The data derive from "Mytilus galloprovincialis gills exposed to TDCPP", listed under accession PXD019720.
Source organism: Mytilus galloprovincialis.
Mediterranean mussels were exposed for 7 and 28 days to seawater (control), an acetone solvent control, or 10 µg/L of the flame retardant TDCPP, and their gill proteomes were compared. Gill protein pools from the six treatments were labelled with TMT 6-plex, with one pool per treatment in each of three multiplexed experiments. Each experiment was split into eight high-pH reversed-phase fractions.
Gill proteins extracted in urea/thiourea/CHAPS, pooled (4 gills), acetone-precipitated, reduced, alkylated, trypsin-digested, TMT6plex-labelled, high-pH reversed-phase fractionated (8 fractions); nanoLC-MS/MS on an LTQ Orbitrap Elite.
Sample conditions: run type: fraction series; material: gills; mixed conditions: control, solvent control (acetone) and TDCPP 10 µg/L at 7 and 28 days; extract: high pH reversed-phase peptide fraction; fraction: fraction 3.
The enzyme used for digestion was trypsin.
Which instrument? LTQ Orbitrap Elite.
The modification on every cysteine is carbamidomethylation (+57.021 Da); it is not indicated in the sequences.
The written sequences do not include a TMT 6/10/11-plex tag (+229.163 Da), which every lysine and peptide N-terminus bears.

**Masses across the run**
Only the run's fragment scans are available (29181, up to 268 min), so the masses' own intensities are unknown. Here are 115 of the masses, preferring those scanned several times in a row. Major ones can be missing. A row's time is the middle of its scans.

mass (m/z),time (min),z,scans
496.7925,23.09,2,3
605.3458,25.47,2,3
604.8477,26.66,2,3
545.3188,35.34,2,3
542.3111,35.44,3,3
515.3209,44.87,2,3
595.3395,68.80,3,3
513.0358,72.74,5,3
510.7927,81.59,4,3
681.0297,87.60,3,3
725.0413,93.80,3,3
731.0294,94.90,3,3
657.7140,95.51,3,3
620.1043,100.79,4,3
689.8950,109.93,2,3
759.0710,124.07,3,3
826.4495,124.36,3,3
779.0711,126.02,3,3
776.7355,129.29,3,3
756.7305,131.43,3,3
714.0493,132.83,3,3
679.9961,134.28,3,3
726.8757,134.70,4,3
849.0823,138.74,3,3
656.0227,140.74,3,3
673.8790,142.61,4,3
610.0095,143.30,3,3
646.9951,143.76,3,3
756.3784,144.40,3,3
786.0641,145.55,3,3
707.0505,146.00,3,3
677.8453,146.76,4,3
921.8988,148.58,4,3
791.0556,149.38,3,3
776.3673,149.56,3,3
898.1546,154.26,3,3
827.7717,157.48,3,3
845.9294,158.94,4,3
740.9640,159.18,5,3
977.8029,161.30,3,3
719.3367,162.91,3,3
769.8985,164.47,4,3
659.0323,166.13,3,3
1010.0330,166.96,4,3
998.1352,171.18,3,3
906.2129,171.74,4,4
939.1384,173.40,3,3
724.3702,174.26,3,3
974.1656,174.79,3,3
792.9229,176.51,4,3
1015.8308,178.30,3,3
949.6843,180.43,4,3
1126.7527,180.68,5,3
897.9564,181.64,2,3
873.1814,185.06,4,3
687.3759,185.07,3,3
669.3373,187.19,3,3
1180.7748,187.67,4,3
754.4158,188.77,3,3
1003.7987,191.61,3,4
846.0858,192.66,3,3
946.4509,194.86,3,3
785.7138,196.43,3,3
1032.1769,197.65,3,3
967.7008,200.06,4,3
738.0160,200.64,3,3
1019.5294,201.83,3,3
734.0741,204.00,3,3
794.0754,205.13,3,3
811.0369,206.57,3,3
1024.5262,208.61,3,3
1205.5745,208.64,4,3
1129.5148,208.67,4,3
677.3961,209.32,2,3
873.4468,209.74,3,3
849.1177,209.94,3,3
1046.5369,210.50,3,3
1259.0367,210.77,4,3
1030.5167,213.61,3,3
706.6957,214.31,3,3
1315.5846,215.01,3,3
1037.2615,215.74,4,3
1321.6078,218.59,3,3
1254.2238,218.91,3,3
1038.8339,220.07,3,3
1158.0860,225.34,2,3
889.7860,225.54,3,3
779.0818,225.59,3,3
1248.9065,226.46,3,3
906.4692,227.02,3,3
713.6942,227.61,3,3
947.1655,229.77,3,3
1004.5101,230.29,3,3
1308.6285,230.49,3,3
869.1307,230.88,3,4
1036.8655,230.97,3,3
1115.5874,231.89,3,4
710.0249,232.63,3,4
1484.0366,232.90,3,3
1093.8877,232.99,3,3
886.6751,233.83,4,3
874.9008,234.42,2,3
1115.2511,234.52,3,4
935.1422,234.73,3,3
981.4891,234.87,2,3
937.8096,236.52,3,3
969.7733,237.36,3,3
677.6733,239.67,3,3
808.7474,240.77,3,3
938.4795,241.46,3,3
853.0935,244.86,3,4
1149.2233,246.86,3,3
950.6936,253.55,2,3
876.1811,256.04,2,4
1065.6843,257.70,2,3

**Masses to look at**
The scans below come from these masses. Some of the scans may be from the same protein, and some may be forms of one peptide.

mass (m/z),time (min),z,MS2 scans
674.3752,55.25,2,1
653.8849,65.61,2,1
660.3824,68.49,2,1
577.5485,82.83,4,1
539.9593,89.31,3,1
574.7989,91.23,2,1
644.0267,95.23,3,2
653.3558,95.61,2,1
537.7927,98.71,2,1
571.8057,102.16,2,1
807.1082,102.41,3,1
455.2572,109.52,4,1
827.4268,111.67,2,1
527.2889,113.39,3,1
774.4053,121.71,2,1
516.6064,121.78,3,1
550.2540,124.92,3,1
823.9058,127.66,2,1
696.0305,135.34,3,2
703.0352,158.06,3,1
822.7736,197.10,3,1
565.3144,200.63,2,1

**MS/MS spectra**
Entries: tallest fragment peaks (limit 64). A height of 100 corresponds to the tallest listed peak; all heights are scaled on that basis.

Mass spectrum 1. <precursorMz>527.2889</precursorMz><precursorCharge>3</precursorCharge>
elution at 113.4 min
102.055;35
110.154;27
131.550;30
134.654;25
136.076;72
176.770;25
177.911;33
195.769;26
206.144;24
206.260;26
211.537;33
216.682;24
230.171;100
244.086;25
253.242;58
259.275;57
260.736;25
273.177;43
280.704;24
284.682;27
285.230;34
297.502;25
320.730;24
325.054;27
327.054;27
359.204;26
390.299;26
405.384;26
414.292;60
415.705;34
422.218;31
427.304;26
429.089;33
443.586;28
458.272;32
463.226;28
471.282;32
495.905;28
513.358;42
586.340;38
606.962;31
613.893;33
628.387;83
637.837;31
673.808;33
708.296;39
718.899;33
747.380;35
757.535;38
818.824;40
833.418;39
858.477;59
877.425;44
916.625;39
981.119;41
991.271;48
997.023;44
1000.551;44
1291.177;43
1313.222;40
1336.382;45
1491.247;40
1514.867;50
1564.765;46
Labelled peaks: 102.055 is E immonium, 136.076 is Y immonium, 230.171 is whole tag, 359.204 is y3, 414.292 is b2, 458.272 is y4, 513.358 is b3, 628.387 is b4, 833.418 is y7-H2O, 858.477 is b6
Leading candidate: ALVDTETYVSPR
Posterior probability: 0.99

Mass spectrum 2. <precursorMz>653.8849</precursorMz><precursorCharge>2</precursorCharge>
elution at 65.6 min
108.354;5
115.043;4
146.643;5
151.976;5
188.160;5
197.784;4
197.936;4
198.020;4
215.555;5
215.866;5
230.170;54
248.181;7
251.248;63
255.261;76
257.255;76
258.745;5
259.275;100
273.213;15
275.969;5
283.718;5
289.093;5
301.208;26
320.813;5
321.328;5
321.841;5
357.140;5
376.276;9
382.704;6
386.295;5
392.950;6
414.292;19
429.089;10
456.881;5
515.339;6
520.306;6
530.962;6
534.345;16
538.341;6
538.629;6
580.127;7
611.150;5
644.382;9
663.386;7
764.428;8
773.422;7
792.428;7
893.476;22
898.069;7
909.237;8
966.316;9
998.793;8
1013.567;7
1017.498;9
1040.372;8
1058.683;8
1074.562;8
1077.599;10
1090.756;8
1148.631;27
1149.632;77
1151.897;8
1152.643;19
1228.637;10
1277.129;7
Labelled peaks: 230.170 is whole tag, 273.213 is a1, 301.208 is b1, 376.276 is y1, 386.295 is a2, 414.292 is b2, 515.339 is b3, 534.345 is y3, 644.382 is b4, 663.386 is y4, 773.422 is b5, 792.428 is y5, 893.476 is y6
Leading candidate: AITEEGTK
Posterior probability: 0.99

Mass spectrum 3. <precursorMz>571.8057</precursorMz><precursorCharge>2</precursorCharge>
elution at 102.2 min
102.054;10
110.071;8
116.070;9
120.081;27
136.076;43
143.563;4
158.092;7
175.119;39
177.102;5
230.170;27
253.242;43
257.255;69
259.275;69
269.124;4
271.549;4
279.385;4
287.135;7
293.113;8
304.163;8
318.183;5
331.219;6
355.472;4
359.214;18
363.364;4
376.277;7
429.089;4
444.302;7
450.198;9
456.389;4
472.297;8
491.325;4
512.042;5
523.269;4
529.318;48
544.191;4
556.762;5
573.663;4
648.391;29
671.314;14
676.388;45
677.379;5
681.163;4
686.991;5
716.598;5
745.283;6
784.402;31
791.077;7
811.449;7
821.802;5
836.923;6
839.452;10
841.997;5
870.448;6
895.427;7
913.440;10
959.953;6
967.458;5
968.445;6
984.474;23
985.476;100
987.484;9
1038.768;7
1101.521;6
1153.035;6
Labelled peaks: 102.054 is E immonium, 120.081 is F immonium, 136.076 is Y immonium, 158.092 is y1-NH3, 175.119 is y1, 230.170 is whole tag, 287.135 is y2-NH3, 304.163 is y2, 318.183 is int LGF, 331.219 is a1, 359.214 is b1, 444.302 is a2, 450.198 is y3-NH3, 472.297 is b2, 529.318 is b3, 648.391 is a4, 671.314 is y5, 676.388 is b4, 784.402 is y6, 839.452 is b5
Leading candidate: ELGFYER
Posterior probability: 0.98

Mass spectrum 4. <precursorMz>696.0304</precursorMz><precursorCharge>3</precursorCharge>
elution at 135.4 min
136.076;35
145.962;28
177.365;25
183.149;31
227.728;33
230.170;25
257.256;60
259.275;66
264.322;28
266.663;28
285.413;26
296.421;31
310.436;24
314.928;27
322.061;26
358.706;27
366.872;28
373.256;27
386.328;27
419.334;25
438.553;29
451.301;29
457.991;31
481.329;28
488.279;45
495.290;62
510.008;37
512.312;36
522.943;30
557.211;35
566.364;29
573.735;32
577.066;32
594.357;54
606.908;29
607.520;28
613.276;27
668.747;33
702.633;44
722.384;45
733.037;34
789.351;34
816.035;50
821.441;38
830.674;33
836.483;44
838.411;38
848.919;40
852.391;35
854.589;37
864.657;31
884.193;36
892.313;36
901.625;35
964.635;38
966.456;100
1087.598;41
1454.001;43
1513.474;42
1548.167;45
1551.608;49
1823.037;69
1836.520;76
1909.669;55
Labelled peaks: 136.076 is Y immonium, 230.170 is whole tag, 373.256 is y3, 488.279 is y4, 495.290 is b2, 566.364 is a3, 594.357 is b3, 722.384 is y6, 836.483 is b5, 966.456 is y8
Leading candidate: HQVLENAVEDYADVVR
Posterior probability: 0.90

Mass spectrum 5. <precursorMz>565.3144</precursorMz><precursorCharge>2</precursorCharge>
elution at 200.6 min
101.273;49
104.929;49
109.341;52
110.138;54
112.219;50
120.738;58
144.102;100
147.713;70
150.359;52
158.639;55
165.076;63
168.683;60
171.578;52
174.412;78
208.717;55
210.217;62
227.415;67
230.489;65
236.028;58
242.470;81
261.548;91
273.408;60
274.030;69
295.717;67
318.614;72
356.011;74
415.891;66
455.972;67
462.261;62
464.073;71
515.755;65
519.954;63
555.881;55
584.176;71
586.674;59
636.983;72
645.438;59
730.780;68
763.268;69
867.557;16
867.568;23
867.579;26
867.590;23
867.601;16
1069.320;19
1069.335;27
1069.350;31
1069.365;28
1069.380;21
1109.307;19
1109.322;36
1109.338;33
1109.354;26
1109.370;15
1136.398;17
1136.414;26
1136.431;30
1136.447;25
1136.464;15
Labelled peaks: nothing assigned
Leading candidate: no confident match

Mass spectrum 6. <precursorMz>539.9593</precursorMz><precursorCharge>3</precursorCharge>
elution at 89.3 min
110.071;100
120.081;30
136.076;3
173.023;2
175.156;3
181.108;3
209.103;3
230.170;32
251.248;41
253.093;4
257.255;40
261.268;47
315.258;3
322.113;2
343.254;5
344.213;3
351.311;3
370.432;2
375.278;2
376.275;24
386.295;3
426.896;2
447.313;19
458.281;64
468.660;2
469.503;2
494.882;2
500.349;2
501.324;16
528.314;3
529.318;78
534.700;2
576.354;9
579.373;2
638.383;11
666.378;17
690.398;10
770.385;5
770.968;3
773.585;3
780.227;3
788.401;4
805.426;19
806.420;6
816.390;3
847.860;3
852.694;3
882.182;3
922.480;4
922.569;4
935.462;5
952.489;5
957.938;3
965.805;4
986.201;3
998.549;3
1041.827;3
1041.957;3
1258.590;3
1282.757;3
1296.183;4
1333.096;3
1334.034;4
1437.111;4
Labelled peaks: 110.071 is H immonium, 120.081 is F immonium, 181.108 is int AH-CO, 209.103 is int AH, 230.170 is whole tag, 315.258 is a1, 343.254 is b1, 376.275 is y1, 447.313 is y2, 458.281 is b2, 501.324 is a3, 529.318 is b3, 576.354 is y3, 638.383 is a4, 666.378 is b4, 690.398 is y4, 788.401 is y5-NH3, 805.426 is y5, 935.462 is y6-NH3, 952.489 is y6, 1258.590 is y9-NH3
Leading candidate: LDAHFDNEAK
Posterior probability: 0.99

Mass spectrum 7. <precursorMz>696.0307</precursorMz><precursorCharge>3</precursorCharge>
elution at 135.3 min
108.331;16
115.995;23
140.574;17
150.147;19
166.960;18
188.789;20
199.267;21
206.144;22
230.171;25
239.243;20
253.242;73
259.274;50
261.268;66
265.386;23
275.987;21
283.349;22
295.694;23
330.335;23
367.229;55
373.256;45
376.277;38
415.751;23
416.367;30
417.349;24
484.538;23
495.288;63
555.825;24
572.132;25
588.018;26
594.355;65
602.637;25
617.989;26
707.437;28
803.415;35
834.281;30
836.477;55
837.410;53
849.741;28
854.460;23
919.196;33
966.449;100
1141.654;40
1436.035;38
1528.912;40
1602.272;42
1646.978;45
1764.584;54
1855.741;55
Same precursor as scan 4 and at about the same time. The peaks in common include that scan's b2, b3, b5, y3 and y8.
Labelled peaks: 230.171 is whole tag, 367.229 is b1, 373.256 is y3, 495.288 is b2, 594.355 is b3, 707.437 is b4, 836.477 is b5, 837.410 is y7, 966.449 is y8
Leading candidate: HQVLENAVEDYADVVR
Posterior probability: 0.99

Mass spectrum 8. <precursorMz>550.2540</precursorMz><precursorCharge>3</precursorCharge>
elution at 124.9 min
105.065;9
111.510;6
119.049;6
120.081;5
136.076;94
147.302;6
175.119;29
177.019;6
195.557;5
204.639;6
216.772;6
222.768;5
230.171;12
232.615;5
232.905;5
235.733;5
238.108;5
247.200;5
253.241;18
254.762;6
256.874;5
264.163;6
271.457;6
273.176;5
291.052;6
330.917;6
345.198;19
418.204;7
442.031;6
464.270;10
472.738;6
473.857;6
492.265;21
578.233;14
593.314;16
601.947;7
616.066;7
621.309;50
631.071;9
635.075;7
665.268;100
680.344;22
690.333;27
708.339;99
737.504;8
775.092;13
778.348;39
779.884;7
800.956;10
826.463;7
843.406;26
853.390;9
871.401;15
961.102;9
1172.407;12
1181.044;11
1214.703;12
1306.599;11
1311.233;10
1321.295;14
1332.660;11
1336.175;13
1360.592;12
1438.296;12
Labelled peaks: 120.081 is F immonium, 136.076 is Y immonium, 175.119 is y1, 230.171 is whole tag, 345.198 is b1, 418.204 is y3, 464.270 is a2, 492.265 is b2, 578.233 is y4, 593.314 is a3, 621.309 is b3, 665.268 is y5, 680.344 is a4, 690.333 is b4-H2O, 708.339 is b4, 778.348 is y6, 843.406 is a5, 853.390 is b5-H2O, 871.401 is b5
Leading candidate: DFESYISCQDR
Posterior probability: 0.99

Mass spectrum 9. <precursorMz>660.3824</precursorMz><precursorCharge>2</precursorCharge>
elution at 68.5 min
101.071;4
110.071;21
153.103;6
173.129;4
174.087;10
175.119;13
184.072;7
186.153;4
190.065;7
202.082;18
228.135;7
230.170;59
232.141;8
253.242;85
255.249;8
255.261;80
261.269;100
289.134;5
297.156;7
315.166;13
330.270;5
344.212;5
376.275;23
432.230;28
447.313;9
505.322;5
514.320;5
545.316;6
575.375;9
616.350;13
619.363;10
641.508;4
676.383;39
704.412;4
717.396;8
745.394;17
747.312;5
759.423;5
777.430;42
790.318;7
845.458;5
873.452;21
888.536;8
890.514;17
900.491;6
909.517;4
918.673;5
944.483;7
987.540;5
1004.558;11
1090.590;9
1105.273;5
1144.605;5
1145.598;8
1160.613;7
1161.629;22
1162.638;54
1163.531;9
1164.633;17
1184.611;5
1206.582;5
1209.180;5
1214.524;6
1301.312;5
Labelled peaks: 101.071 is Q immonium, 230.170 is whole tag, 376.275 is y1, 432.230 is b2, 447.313 is y2, 545.316 is b3, 575.375 is y3, 616.350 is b4, 704.412 is y4, 717.396 is a5, 745.394 is b5, 845.458 is a6, 873.452 is b6, 888.536 is y6, 944.483 is b7
Leading candidate: SDIAEQAK
Posterior probability: 0.99

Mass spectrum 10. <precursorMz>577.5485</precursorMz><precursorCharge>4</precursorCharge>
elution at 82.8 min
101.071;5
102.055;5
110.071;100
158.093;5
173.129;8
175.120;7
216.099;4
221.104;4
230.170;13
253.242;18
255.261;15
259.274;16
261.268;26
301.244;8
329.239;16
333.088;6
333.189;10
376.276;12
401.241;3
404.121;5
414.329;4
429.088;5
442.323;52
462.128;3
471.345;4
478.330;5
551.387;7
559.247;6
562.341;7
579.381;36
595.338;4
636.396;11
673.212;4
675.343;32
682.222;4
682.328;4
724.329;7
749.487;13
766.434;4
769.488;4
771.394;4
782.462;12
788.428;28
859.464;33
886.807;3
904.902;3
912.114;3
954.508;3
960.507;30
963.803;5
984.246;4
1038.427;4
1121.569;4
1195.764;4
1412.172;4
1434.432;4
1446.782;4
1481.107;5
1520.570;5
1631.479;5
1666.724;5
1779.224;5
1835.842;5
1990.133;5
Labelled peaks: 102.055 is E immonium, 110.071 is H immonium, 158.093 is y1-NH3, 175.120 is y1, 230.170 is whole tag, 301.244 is a1, 329.239 is b1, 333.088 is int CGD, 333.189 is y3, 404.121 is int ACGD, 414.329 is a2, 442.323 is b2, 462.128 is int CGDE, 551.387 is a3, 559.247 is y5-NH3, 579.381 is b3, 675.343 is y6, 749.487 is b5, 771.394 is y7-NH3, 788.428 is y7, 859.464 is y8, 960.507 is y9
Leading candidate: VLHVACGDEHTAIVNETGR
Posterior probability: 0.99

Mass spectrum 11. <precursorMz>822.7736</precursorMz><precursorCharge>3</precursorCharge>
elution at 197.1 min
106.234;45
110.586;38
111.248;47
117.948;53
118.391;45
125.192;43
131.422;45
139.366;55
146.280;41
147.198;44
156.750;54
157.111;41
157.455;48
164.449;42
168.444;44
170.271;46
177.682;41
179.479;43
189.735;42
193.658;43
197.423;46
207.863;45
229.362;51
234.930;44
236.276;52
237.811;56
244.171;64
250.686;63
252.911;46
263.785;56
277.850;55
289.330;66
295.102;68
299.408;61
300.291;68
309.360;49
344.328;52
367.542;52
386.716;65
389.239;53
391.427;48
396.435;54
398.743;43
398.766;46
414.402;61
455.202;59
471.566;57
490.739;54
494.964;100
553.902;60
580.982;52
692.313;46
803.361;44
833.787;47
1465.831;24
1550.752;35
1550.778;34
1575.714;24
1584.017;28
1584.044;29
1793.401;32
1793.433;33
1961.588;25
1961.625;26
Labelled peaks: nothing assigned
Leading candidate: no reliable match

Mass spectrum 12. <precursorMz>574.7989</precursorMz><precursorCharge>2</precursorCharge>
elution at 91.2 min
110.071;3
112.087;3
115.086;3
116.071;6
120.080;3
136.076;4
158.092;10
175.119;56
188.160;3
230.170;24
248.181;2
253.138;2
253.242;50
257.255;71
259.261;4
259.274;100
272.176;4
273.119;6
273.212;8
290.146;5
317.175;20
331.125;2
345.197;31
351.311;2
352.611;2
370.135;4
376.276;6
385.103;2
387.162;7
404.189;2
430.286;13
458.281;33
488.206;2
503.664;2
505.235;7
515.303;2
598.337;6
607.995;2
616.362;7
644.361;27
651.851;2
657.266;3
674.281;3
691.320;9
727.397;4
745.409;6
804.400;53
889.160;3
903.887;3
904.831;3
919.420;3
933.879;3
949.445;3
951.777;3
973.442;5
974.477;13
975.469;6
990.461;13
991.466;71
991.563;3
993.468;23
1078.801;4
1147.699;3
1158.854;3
Labelled peaks: 112.087 is R-NH3 immonium, 158.092 is y1-NH3, 175.119 is y1, 230.170 is whole tag, 273.119 is y2-NH3, 290.146 is y2, 331.125 is int TND, 345.197 is b1, 387.162 is y3-NH3, 404.189 is y3, 430.286 is a2, 458.281 is b2, 488.206 is y4-NH3, 505.235 is y4, 616.362 is a3, 644.361 is b3, 691.320 is y5, 727.397 is b4-H2O, 745.409 is b4, 804.400 is y6, 974.477 is b6
Leading candidate: DLWTNDR
Posterior probability: 0.99

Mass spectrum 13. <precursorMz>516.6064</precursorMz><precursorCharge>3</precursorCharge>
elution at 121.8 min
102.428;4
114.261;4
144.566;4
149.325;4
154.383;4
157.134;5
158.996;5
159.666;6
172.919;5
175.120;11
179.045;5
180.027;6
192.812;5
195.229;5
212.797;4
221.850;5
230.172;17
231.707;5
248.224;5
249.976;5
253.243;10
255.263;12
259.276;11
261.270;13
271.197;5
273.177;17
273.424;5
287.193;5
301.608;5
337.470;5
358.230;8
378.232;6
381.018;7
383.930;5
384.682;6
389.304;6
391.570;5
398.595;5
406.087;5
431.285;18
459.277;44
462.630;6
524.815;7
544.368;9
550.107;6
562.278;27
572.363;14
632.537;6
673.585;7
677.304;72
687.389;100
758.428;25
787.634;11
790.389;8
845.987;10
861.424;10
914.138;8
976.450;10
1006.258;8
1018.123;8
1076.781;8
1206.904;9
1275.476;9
Labelled peaks: 175.120 is y1, 230.172 is whole tag, 287.193 is b1, 358.230 is b2, 431.285 is a3, 459.277 is b3, 544.368 is a4, 562.278 is y4, 572.363 is b4, 677.304 is y5, 687.389 is b5, 758.428 is b6, 790.389 is y6, 861.424 is y7, 976.450 is y8
Leading candidate: GATLDALDCNLR
Posterior probability: 0.99

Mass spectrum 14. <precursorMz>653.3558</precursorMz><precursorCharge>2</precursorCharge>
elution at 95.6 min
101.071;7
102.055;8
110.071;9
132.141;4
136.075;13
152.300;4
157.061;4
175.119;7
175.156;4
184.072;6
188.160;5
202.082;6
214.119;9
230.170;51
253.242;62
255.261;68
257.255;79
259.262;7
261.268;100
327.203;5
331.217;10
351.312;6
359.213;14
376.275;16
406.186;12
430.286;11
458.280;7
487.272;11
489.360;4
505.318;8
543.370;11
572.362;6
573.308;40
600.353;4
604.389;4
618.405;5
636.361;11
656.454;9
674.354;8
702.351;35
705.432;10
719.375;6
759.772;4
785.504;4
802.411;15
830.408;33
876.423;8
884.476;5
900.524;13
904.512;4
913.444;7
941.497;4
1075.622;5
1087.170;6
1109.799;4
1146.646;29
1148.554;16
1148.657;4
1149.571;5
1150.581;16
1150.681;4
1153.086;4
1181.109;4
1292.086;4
Labelled peaks: 102.055 is E immonium, 175.119 is y1, 230.170 is whole tag, 331.217 is b1, 406.186 is y3, 430.286 is b2, 543.370 is b3, 656.454 is b4, 785.504 is b5, 876.423 is y7, 900.524 is b6
Leading candidate: TVLIEDACR
Posterior probability: 0.90

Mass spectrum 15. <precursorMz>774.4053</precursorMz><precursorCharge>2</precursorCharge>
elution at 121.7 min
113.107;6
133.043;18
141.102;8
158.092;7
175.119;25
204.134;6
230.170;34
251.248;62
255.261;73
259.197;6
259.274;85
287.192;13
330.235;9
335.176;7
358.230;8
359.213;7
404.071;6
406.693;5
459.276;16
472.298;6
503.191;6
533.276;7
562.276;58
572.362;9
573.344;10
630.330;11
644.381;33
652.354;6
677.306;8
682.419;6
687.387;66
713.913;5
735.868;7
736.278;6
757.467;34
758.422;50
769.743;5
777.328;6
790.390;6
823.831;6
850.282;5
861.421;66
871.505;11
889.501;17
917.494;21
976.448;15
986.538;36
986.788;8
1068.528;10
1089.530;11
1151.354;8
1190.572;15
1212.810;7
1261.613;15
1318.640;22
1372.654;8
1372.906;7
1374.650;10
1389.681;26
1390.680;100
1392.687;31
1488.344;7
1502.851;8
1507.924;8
Same neutral mass as scan 13, at another charge and at about the same time. Recurring here: scan 13's b5, b6, y1, y4, y5, y6, y7 and y8.
Labelled peaks: 133.043 is C(cam) immonium, 158.092 is y1-NH3, 175.119 is y1, 230.170 is whole tag, 259.197 is a1, 287.192 is b1, 330.235 is a2, 358.230 is b2, 459.276 is b3, 503.191 is int LDCN, 562.276 is y4, 572.362 is b4, 677.306 is y5, 687.387 is b5, 758.422 is b6, 790.390 is y6, 861.421 is y7, 871.505 is b7, 976.448 is y8, 986.538 is b8, 1089.530 is y9, 1190.572 is y10, 1261.613 is y11
Leading candidate: GATLDALDCNLR
Posterior probability: 0.99

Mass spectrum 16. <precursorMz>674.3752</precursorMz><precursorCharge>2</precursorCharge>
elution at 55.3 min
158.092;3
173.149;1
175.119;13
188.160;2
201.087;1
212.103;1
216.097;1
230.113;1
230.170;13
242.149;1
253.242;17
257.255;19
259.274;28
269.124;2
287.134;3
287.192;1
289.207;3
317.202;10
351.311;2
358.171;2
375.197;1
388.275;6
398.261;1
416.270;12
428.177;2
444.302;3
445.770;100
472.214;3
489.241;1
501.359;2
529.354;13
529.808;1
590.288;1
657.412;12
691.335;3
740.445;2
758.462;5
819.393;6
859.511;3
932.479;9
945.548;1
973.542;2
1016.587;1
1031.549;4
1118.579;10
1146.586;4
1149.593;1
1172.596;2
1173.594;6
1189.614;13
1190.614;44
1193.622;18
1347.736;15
Labelled peaks: 158.092 is y1-NH3, 175.119 is y1, 230.170 is whole tag, 287.134 is y2-NH3, 289.207 is a1, 317.202 is b1, 358.171 is y3-NH3, 375.197 is y3, 388.275 is a2, 398.261 is b2-H2O, 416.270 is b2, 472.214 is y4-NH3, 489.241 is y4, 501.359 is a3, 529.354 is b3, 590.288 is y5, 657.412 is b4, 691.335 is y6, 740.445 is b5-H2O, 758.462 is b5, 819.393 is y7, 859.511 is b6, 932.479 is y8, 973.542 is b7, 1031.549 is y9, 1347.736 is prec
Leading candidate: SVIQTTNAER
Posterior probability: 0.99

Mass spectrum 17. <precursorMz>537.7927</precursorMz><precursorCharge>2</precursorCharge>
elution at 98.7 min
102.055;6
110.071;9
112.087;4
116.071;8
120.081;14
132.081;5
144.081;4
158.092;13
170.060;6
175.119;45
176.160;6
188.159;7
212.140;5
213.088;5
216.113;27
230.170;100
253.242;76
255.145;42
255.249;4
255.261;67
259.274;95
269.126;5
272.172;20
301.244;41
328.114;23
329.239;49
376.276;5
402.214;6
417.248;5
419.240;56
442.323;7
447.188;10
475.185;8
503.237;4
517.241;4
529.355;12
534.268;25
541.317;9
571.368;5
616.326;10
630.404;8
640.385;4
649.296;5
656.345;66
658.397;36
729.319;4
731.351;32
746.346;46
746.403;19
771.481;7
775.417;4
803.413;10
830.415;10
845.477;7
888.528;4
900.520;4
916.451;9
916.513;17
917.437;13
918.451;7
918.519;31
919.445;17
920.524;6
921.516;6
Labelled peaks: 112.087 is R-NH3 immonium, 120.081 is F immonium, 158.092 is y1-NH3, 175.119 is y1, 230.170 is whole tag, 255.145 is y2-NH3, 272.172 is y2, 301.244 is a1, 328.114 is int PDD, 329.239 is b1, 402.214 is y3-NH3, 419.240 is y3, 475.185 is int PDDF, 517.241 is y4-NH3, 534.268 is y4, 541.317 is b3, 649.296 is y5, 656.345 is b4, 729.319 is y6-NH3, 746.346 is y6, 775.417 is a5, 803.413 is b5
Leading candidate: VPDDFPR
Posterior probability: 0.99

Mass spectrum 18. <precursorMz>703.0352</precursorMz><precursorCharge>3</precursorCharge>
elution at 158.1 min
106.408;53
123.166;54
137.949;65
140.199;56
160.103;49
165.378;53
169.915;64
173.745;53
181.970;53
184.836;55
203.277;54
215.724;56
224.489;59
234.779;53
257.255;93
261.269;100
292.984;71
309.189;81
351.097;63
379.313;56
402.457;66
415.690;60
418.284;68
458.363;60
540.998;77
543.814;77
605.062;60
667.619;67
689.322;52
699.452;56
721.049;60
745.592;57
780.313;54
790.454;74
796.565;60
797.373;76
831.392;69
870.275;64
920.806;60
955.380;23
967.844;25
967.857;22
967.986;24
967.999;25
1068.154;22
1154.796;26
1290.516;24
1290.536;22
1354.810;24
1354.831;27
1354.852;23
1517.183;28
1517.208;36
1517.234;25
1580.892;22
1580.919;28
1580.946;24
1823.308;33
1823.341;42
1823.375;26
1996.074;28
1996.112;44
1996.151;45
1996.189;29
Labelled peaks: 689.322 is b4, 790.454 is y5, 831.392 is b6
Leading candidate: CGNQAAIMELDDALK
Posterior probability: 0.35

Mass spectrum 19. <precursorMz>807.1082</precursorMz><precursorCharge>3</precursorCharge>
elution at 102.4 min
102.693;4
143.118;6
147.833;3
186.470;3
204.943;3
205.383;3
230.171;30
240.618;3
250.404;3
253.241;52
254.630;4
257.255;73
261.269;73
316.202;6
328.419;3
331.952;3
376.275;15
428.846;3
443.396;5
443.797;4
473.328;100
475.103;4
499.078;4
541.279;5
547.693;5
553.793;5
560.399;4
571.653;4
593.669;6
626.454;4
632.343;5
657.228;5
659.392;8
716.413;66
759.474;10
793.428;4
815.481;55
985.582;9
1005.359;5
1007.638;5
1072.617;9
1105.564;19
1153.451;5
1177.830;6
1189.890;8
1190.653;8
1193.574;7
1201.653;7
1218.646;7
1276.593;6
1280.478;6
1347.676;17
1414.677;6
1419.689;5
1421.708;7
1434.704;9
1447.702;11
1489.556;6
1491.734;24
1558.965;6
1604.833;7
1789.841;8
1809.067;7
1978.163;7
Labelled peaks: 230.171 is whole tag, 376.275 is y1, 473.328 is y2, 659.392 is y4, 716.413 is y5, 759.474 is b3, 815.481 is y6, 985.582 is y8, 1072.617 is y9, 1105.564 is b6, 1190.653 is a7, 1201.653 is y10, 1218.646 is b7, 1347.676 is b8, 1434.704 is b9, 1491.734 is b10, 1604.833 is b11
Leading candidate: GKDECGIESGIVGGEPK
Posterior probability: 0.99

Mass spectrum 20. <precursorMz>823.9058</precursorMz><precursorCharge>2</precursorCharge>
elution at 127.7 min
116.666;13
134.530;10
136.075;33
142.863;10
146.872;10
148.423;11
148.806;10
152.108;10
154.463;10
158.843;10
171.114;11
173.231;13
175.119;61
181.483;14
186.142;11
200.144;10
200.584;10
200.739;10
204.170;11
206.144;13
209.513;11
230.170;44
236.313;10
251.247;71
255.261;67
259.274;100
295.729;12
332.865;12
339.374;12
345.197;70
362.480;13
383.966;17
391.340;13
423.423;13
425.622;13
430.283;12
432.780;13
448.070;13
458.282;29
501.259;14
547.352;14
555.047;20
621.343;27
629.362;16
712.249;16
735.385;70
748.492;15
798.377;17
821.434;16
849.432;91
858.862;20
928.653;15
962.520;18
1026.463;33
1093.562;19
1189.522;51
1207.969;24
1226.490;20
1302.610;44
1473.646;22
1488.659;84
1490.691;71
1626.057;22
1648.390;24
Labelled peaks: 136.075 is Y immonium, 175.119 is y1, 230.170 is whole tag, 345.197 is b1, 430.283 is a2, 458.282 is b2, 621.343 is b3, 735.385 is b4, 798.377 is y6, 821.434 is a5, 849.432 is b5, 962.520 is b6, 1026.463 is y8, 1093.562 is b7, 1189.522 is y9, 1302.610 is y10
Leading candidate: DIYNNIMYTDR
Posterior probability: 0.99

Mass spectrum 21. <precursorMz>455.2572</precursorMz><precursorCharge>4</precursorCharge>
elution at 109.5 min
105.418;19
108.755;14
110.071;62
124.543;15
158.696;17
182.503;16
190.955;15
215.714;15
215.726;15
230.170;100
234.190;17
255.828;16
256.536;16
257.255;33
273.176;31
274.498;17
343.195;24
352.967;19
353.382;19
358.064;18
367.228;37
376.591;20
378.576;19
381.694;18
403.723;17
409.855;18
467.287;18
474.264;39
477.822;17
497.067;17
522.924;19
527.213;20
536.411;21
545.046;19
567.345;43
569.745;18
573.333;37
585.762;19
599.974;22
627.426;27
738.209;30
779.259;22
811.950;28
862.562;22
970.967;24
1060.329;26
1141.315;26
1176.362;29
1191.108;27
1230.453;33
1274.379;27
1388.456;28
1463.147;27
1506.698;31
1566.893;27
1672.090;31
Labelled peaks: 110.071 is H immonium, 230.170 is whole tag, 367.228 is b1, 403.723 is y7-NH3 2+, 474.264 is y4, 567.345 is b3, 573.333 is y5
Leading candidate: HSLIEADIHVLGER
Posterior probability: 0.90

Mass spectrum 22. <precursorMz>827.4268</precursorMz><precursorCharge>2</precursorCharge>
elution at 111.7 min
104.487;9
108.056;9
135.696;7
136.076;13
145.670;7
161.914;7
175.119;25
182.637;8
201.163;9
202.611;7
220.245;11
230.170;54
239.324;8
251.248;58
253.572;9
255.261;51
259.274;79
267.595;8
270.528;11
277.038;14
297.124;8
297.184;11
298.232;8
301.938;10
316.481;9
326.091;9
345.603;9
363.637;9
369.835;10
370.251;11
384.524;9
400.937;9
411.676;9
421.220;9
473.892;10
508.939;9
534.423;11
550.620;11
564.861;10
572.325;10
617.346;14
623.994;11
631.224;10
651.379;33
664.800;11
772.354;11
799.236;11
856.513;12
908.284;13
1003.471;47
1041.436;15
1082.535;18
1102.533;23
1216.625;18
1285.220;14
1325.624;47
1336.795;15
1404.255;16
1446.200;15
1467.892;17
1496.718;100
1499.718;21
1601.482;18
Labelled peaks: 136.076 is Y immonium, 175.119 is y1, 230.170 is whole tag, 421.220 is y3-H2O, 572.325 is b4, 651.379 is y5, 1003.471 is b8, 1082.535 is y9, 1102.533 is b9, 1325.624 is y12
Leading candidate: VGGEGCVDVIYTR
Posterior probability: 0.90

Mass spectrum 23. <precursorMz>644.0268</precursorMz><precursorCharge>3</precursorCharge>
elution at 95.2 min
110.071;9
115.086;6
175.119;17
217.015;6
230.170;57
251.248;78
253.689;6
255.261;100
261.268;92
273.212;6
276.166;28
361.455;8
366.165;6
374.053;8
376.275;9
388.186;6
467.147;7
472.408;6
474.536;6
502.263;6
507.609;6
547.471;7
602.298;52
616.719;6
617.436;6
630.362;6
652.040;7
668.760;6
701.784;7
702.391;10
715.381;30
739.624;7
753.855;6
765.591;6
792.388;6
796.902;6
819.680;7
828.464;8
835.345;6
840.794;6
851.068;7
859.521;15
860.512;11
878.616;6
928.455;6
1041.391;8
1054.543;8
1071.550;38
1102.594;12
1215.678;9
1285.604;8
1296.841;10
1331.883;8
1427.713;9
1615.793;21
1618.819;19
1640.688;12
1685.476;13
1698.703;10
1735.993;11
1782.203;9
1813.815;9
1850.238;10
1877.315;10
Labelled peaks: 175.119 is y1, 230.170 is whole tag, 273.212 is a1, 276.166 is y2, 388.186 is y3-NH3, 502.263 is y4, 602.298 is b4, 715.381 is b5, 828.464 is b6, 859.521 is y5, 1071.550 is b8, 1102.594 is y7, 1215.678 is y8
Leading candidate: AGEDLLQDKPETR
Posterior probability: 0.99

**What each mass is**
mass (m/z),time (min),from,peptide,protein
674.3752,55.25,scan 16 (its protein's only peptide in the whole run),SVIQTTNAER,Phosphoacetylglucosamine mutase (A0A8B6DE11) (rests on one peptide)
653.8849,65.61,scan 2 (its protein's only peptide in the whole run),AITEEGTK,B box-type domain-containing protein (A0A8B6E723) (rests on one peptide)
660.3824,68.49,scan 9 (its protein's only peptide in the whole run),SDIAEQAK,peptidylprolyl isomerase (A0A8B6G549) (rests on one peptide)
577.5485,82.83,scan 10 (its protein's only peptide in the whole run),VLHVACGDEHTAIVNETGR,X-linked retinitis pigmentosa GTPase regulator (A0A8B6GPM0) (rests on one peptide)
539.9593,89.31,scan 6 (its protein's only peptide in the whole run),LDAHFDNEAK,CRAL-TRIO domain-containing protein (A0A8B6CI64) (rests on one peptide)
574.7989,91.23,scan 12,DLWTNDR,Uncharacterized protein (A0A8B6E9W8)
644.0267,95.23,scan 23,AGEDLLQDKPETR,Spectrin beta chain (A0A8B6DD73)
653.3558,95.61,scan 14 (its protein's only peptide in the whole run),TVLIEDACR,nicotinamidase (A0A8B6GQM6) (rests on one peptide)
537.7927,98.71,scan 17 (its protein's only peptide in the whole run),VPDDFPR,Uncharacterized protein (A0A8B6GUJ5) (rests on one peptide)
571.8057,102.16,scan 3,ELGFYER,Uncharacterized protein (A0A8B6E9W8)
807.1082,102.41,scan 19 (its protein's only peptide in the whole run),GKDECGIESGIVGGEPK,Cathepsin B-like cysteine proteinase (A0A8B6DHE3) (rests on one peptide)
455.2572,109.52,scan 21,HSLIEADIHVLGER,Spectrin beta chain (A0A8B6DD73)
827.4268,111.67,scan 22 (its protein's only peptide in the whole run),VGGEGCVDVIYTR,Poly [ADP-ribose] polymerase (A0A8B6CDI4) (rests on one peptide)
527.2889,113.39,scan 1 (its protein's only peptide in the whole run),ALVDTETYVSPR,Uncharacterized protein (A0A8B6CEW4) (rests on one peptide)
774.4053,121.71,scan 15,GATLDALDCNLR,Uncharacterized protein (A0A8B6FD06)
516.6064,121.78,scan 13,GATLDALDCNLR,Uncharacterized protein (A0A8B6FD06)
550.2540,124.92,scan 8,DFESYISCQDR,"Alpha-1,4 glucan phosphorylase (A0A8B6CW94)"
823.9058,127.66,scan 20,DIYNNIMYTDR,"Alpha-1,4 glucan phosphorylase (A0A8B6CW94)"
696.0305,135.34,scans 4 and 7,HQVLENAVEDYADVVR,Spectrin beta chain (A0A8B6DD73)
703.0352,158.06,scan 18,CGNQAAIMELDDALK (only a guess),"Serine/threonine-protein phosphatase (A0A8B6HGT0), if the peptide is right"
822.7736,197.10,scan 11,not assigned,-
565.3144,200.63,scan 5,not assigned,-

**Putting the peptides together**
- Scans 3 and 12: 2 peptides of Uncharacterized protein (MGAL_10B063965, A0A8B6E9W8). These scans cover residues 89-95 and 122-128 of its 373 residues.
- Scans 4, 7, 21 and 23: 3 peptides of Spectrin beta chain (MGAL_10B079156, A0A8B6DD73). These scans cover residues 565-578, 1335-1347 and 1633-1648 of its 2388 residues.
- Scans 8 and 20: 2 peptides of Alpha-1,4 glucan phosphorylase (MGAL_10B047227, A0A8B6CW94). These scans cover residues 762-772 and 778-788 of its 855 residues.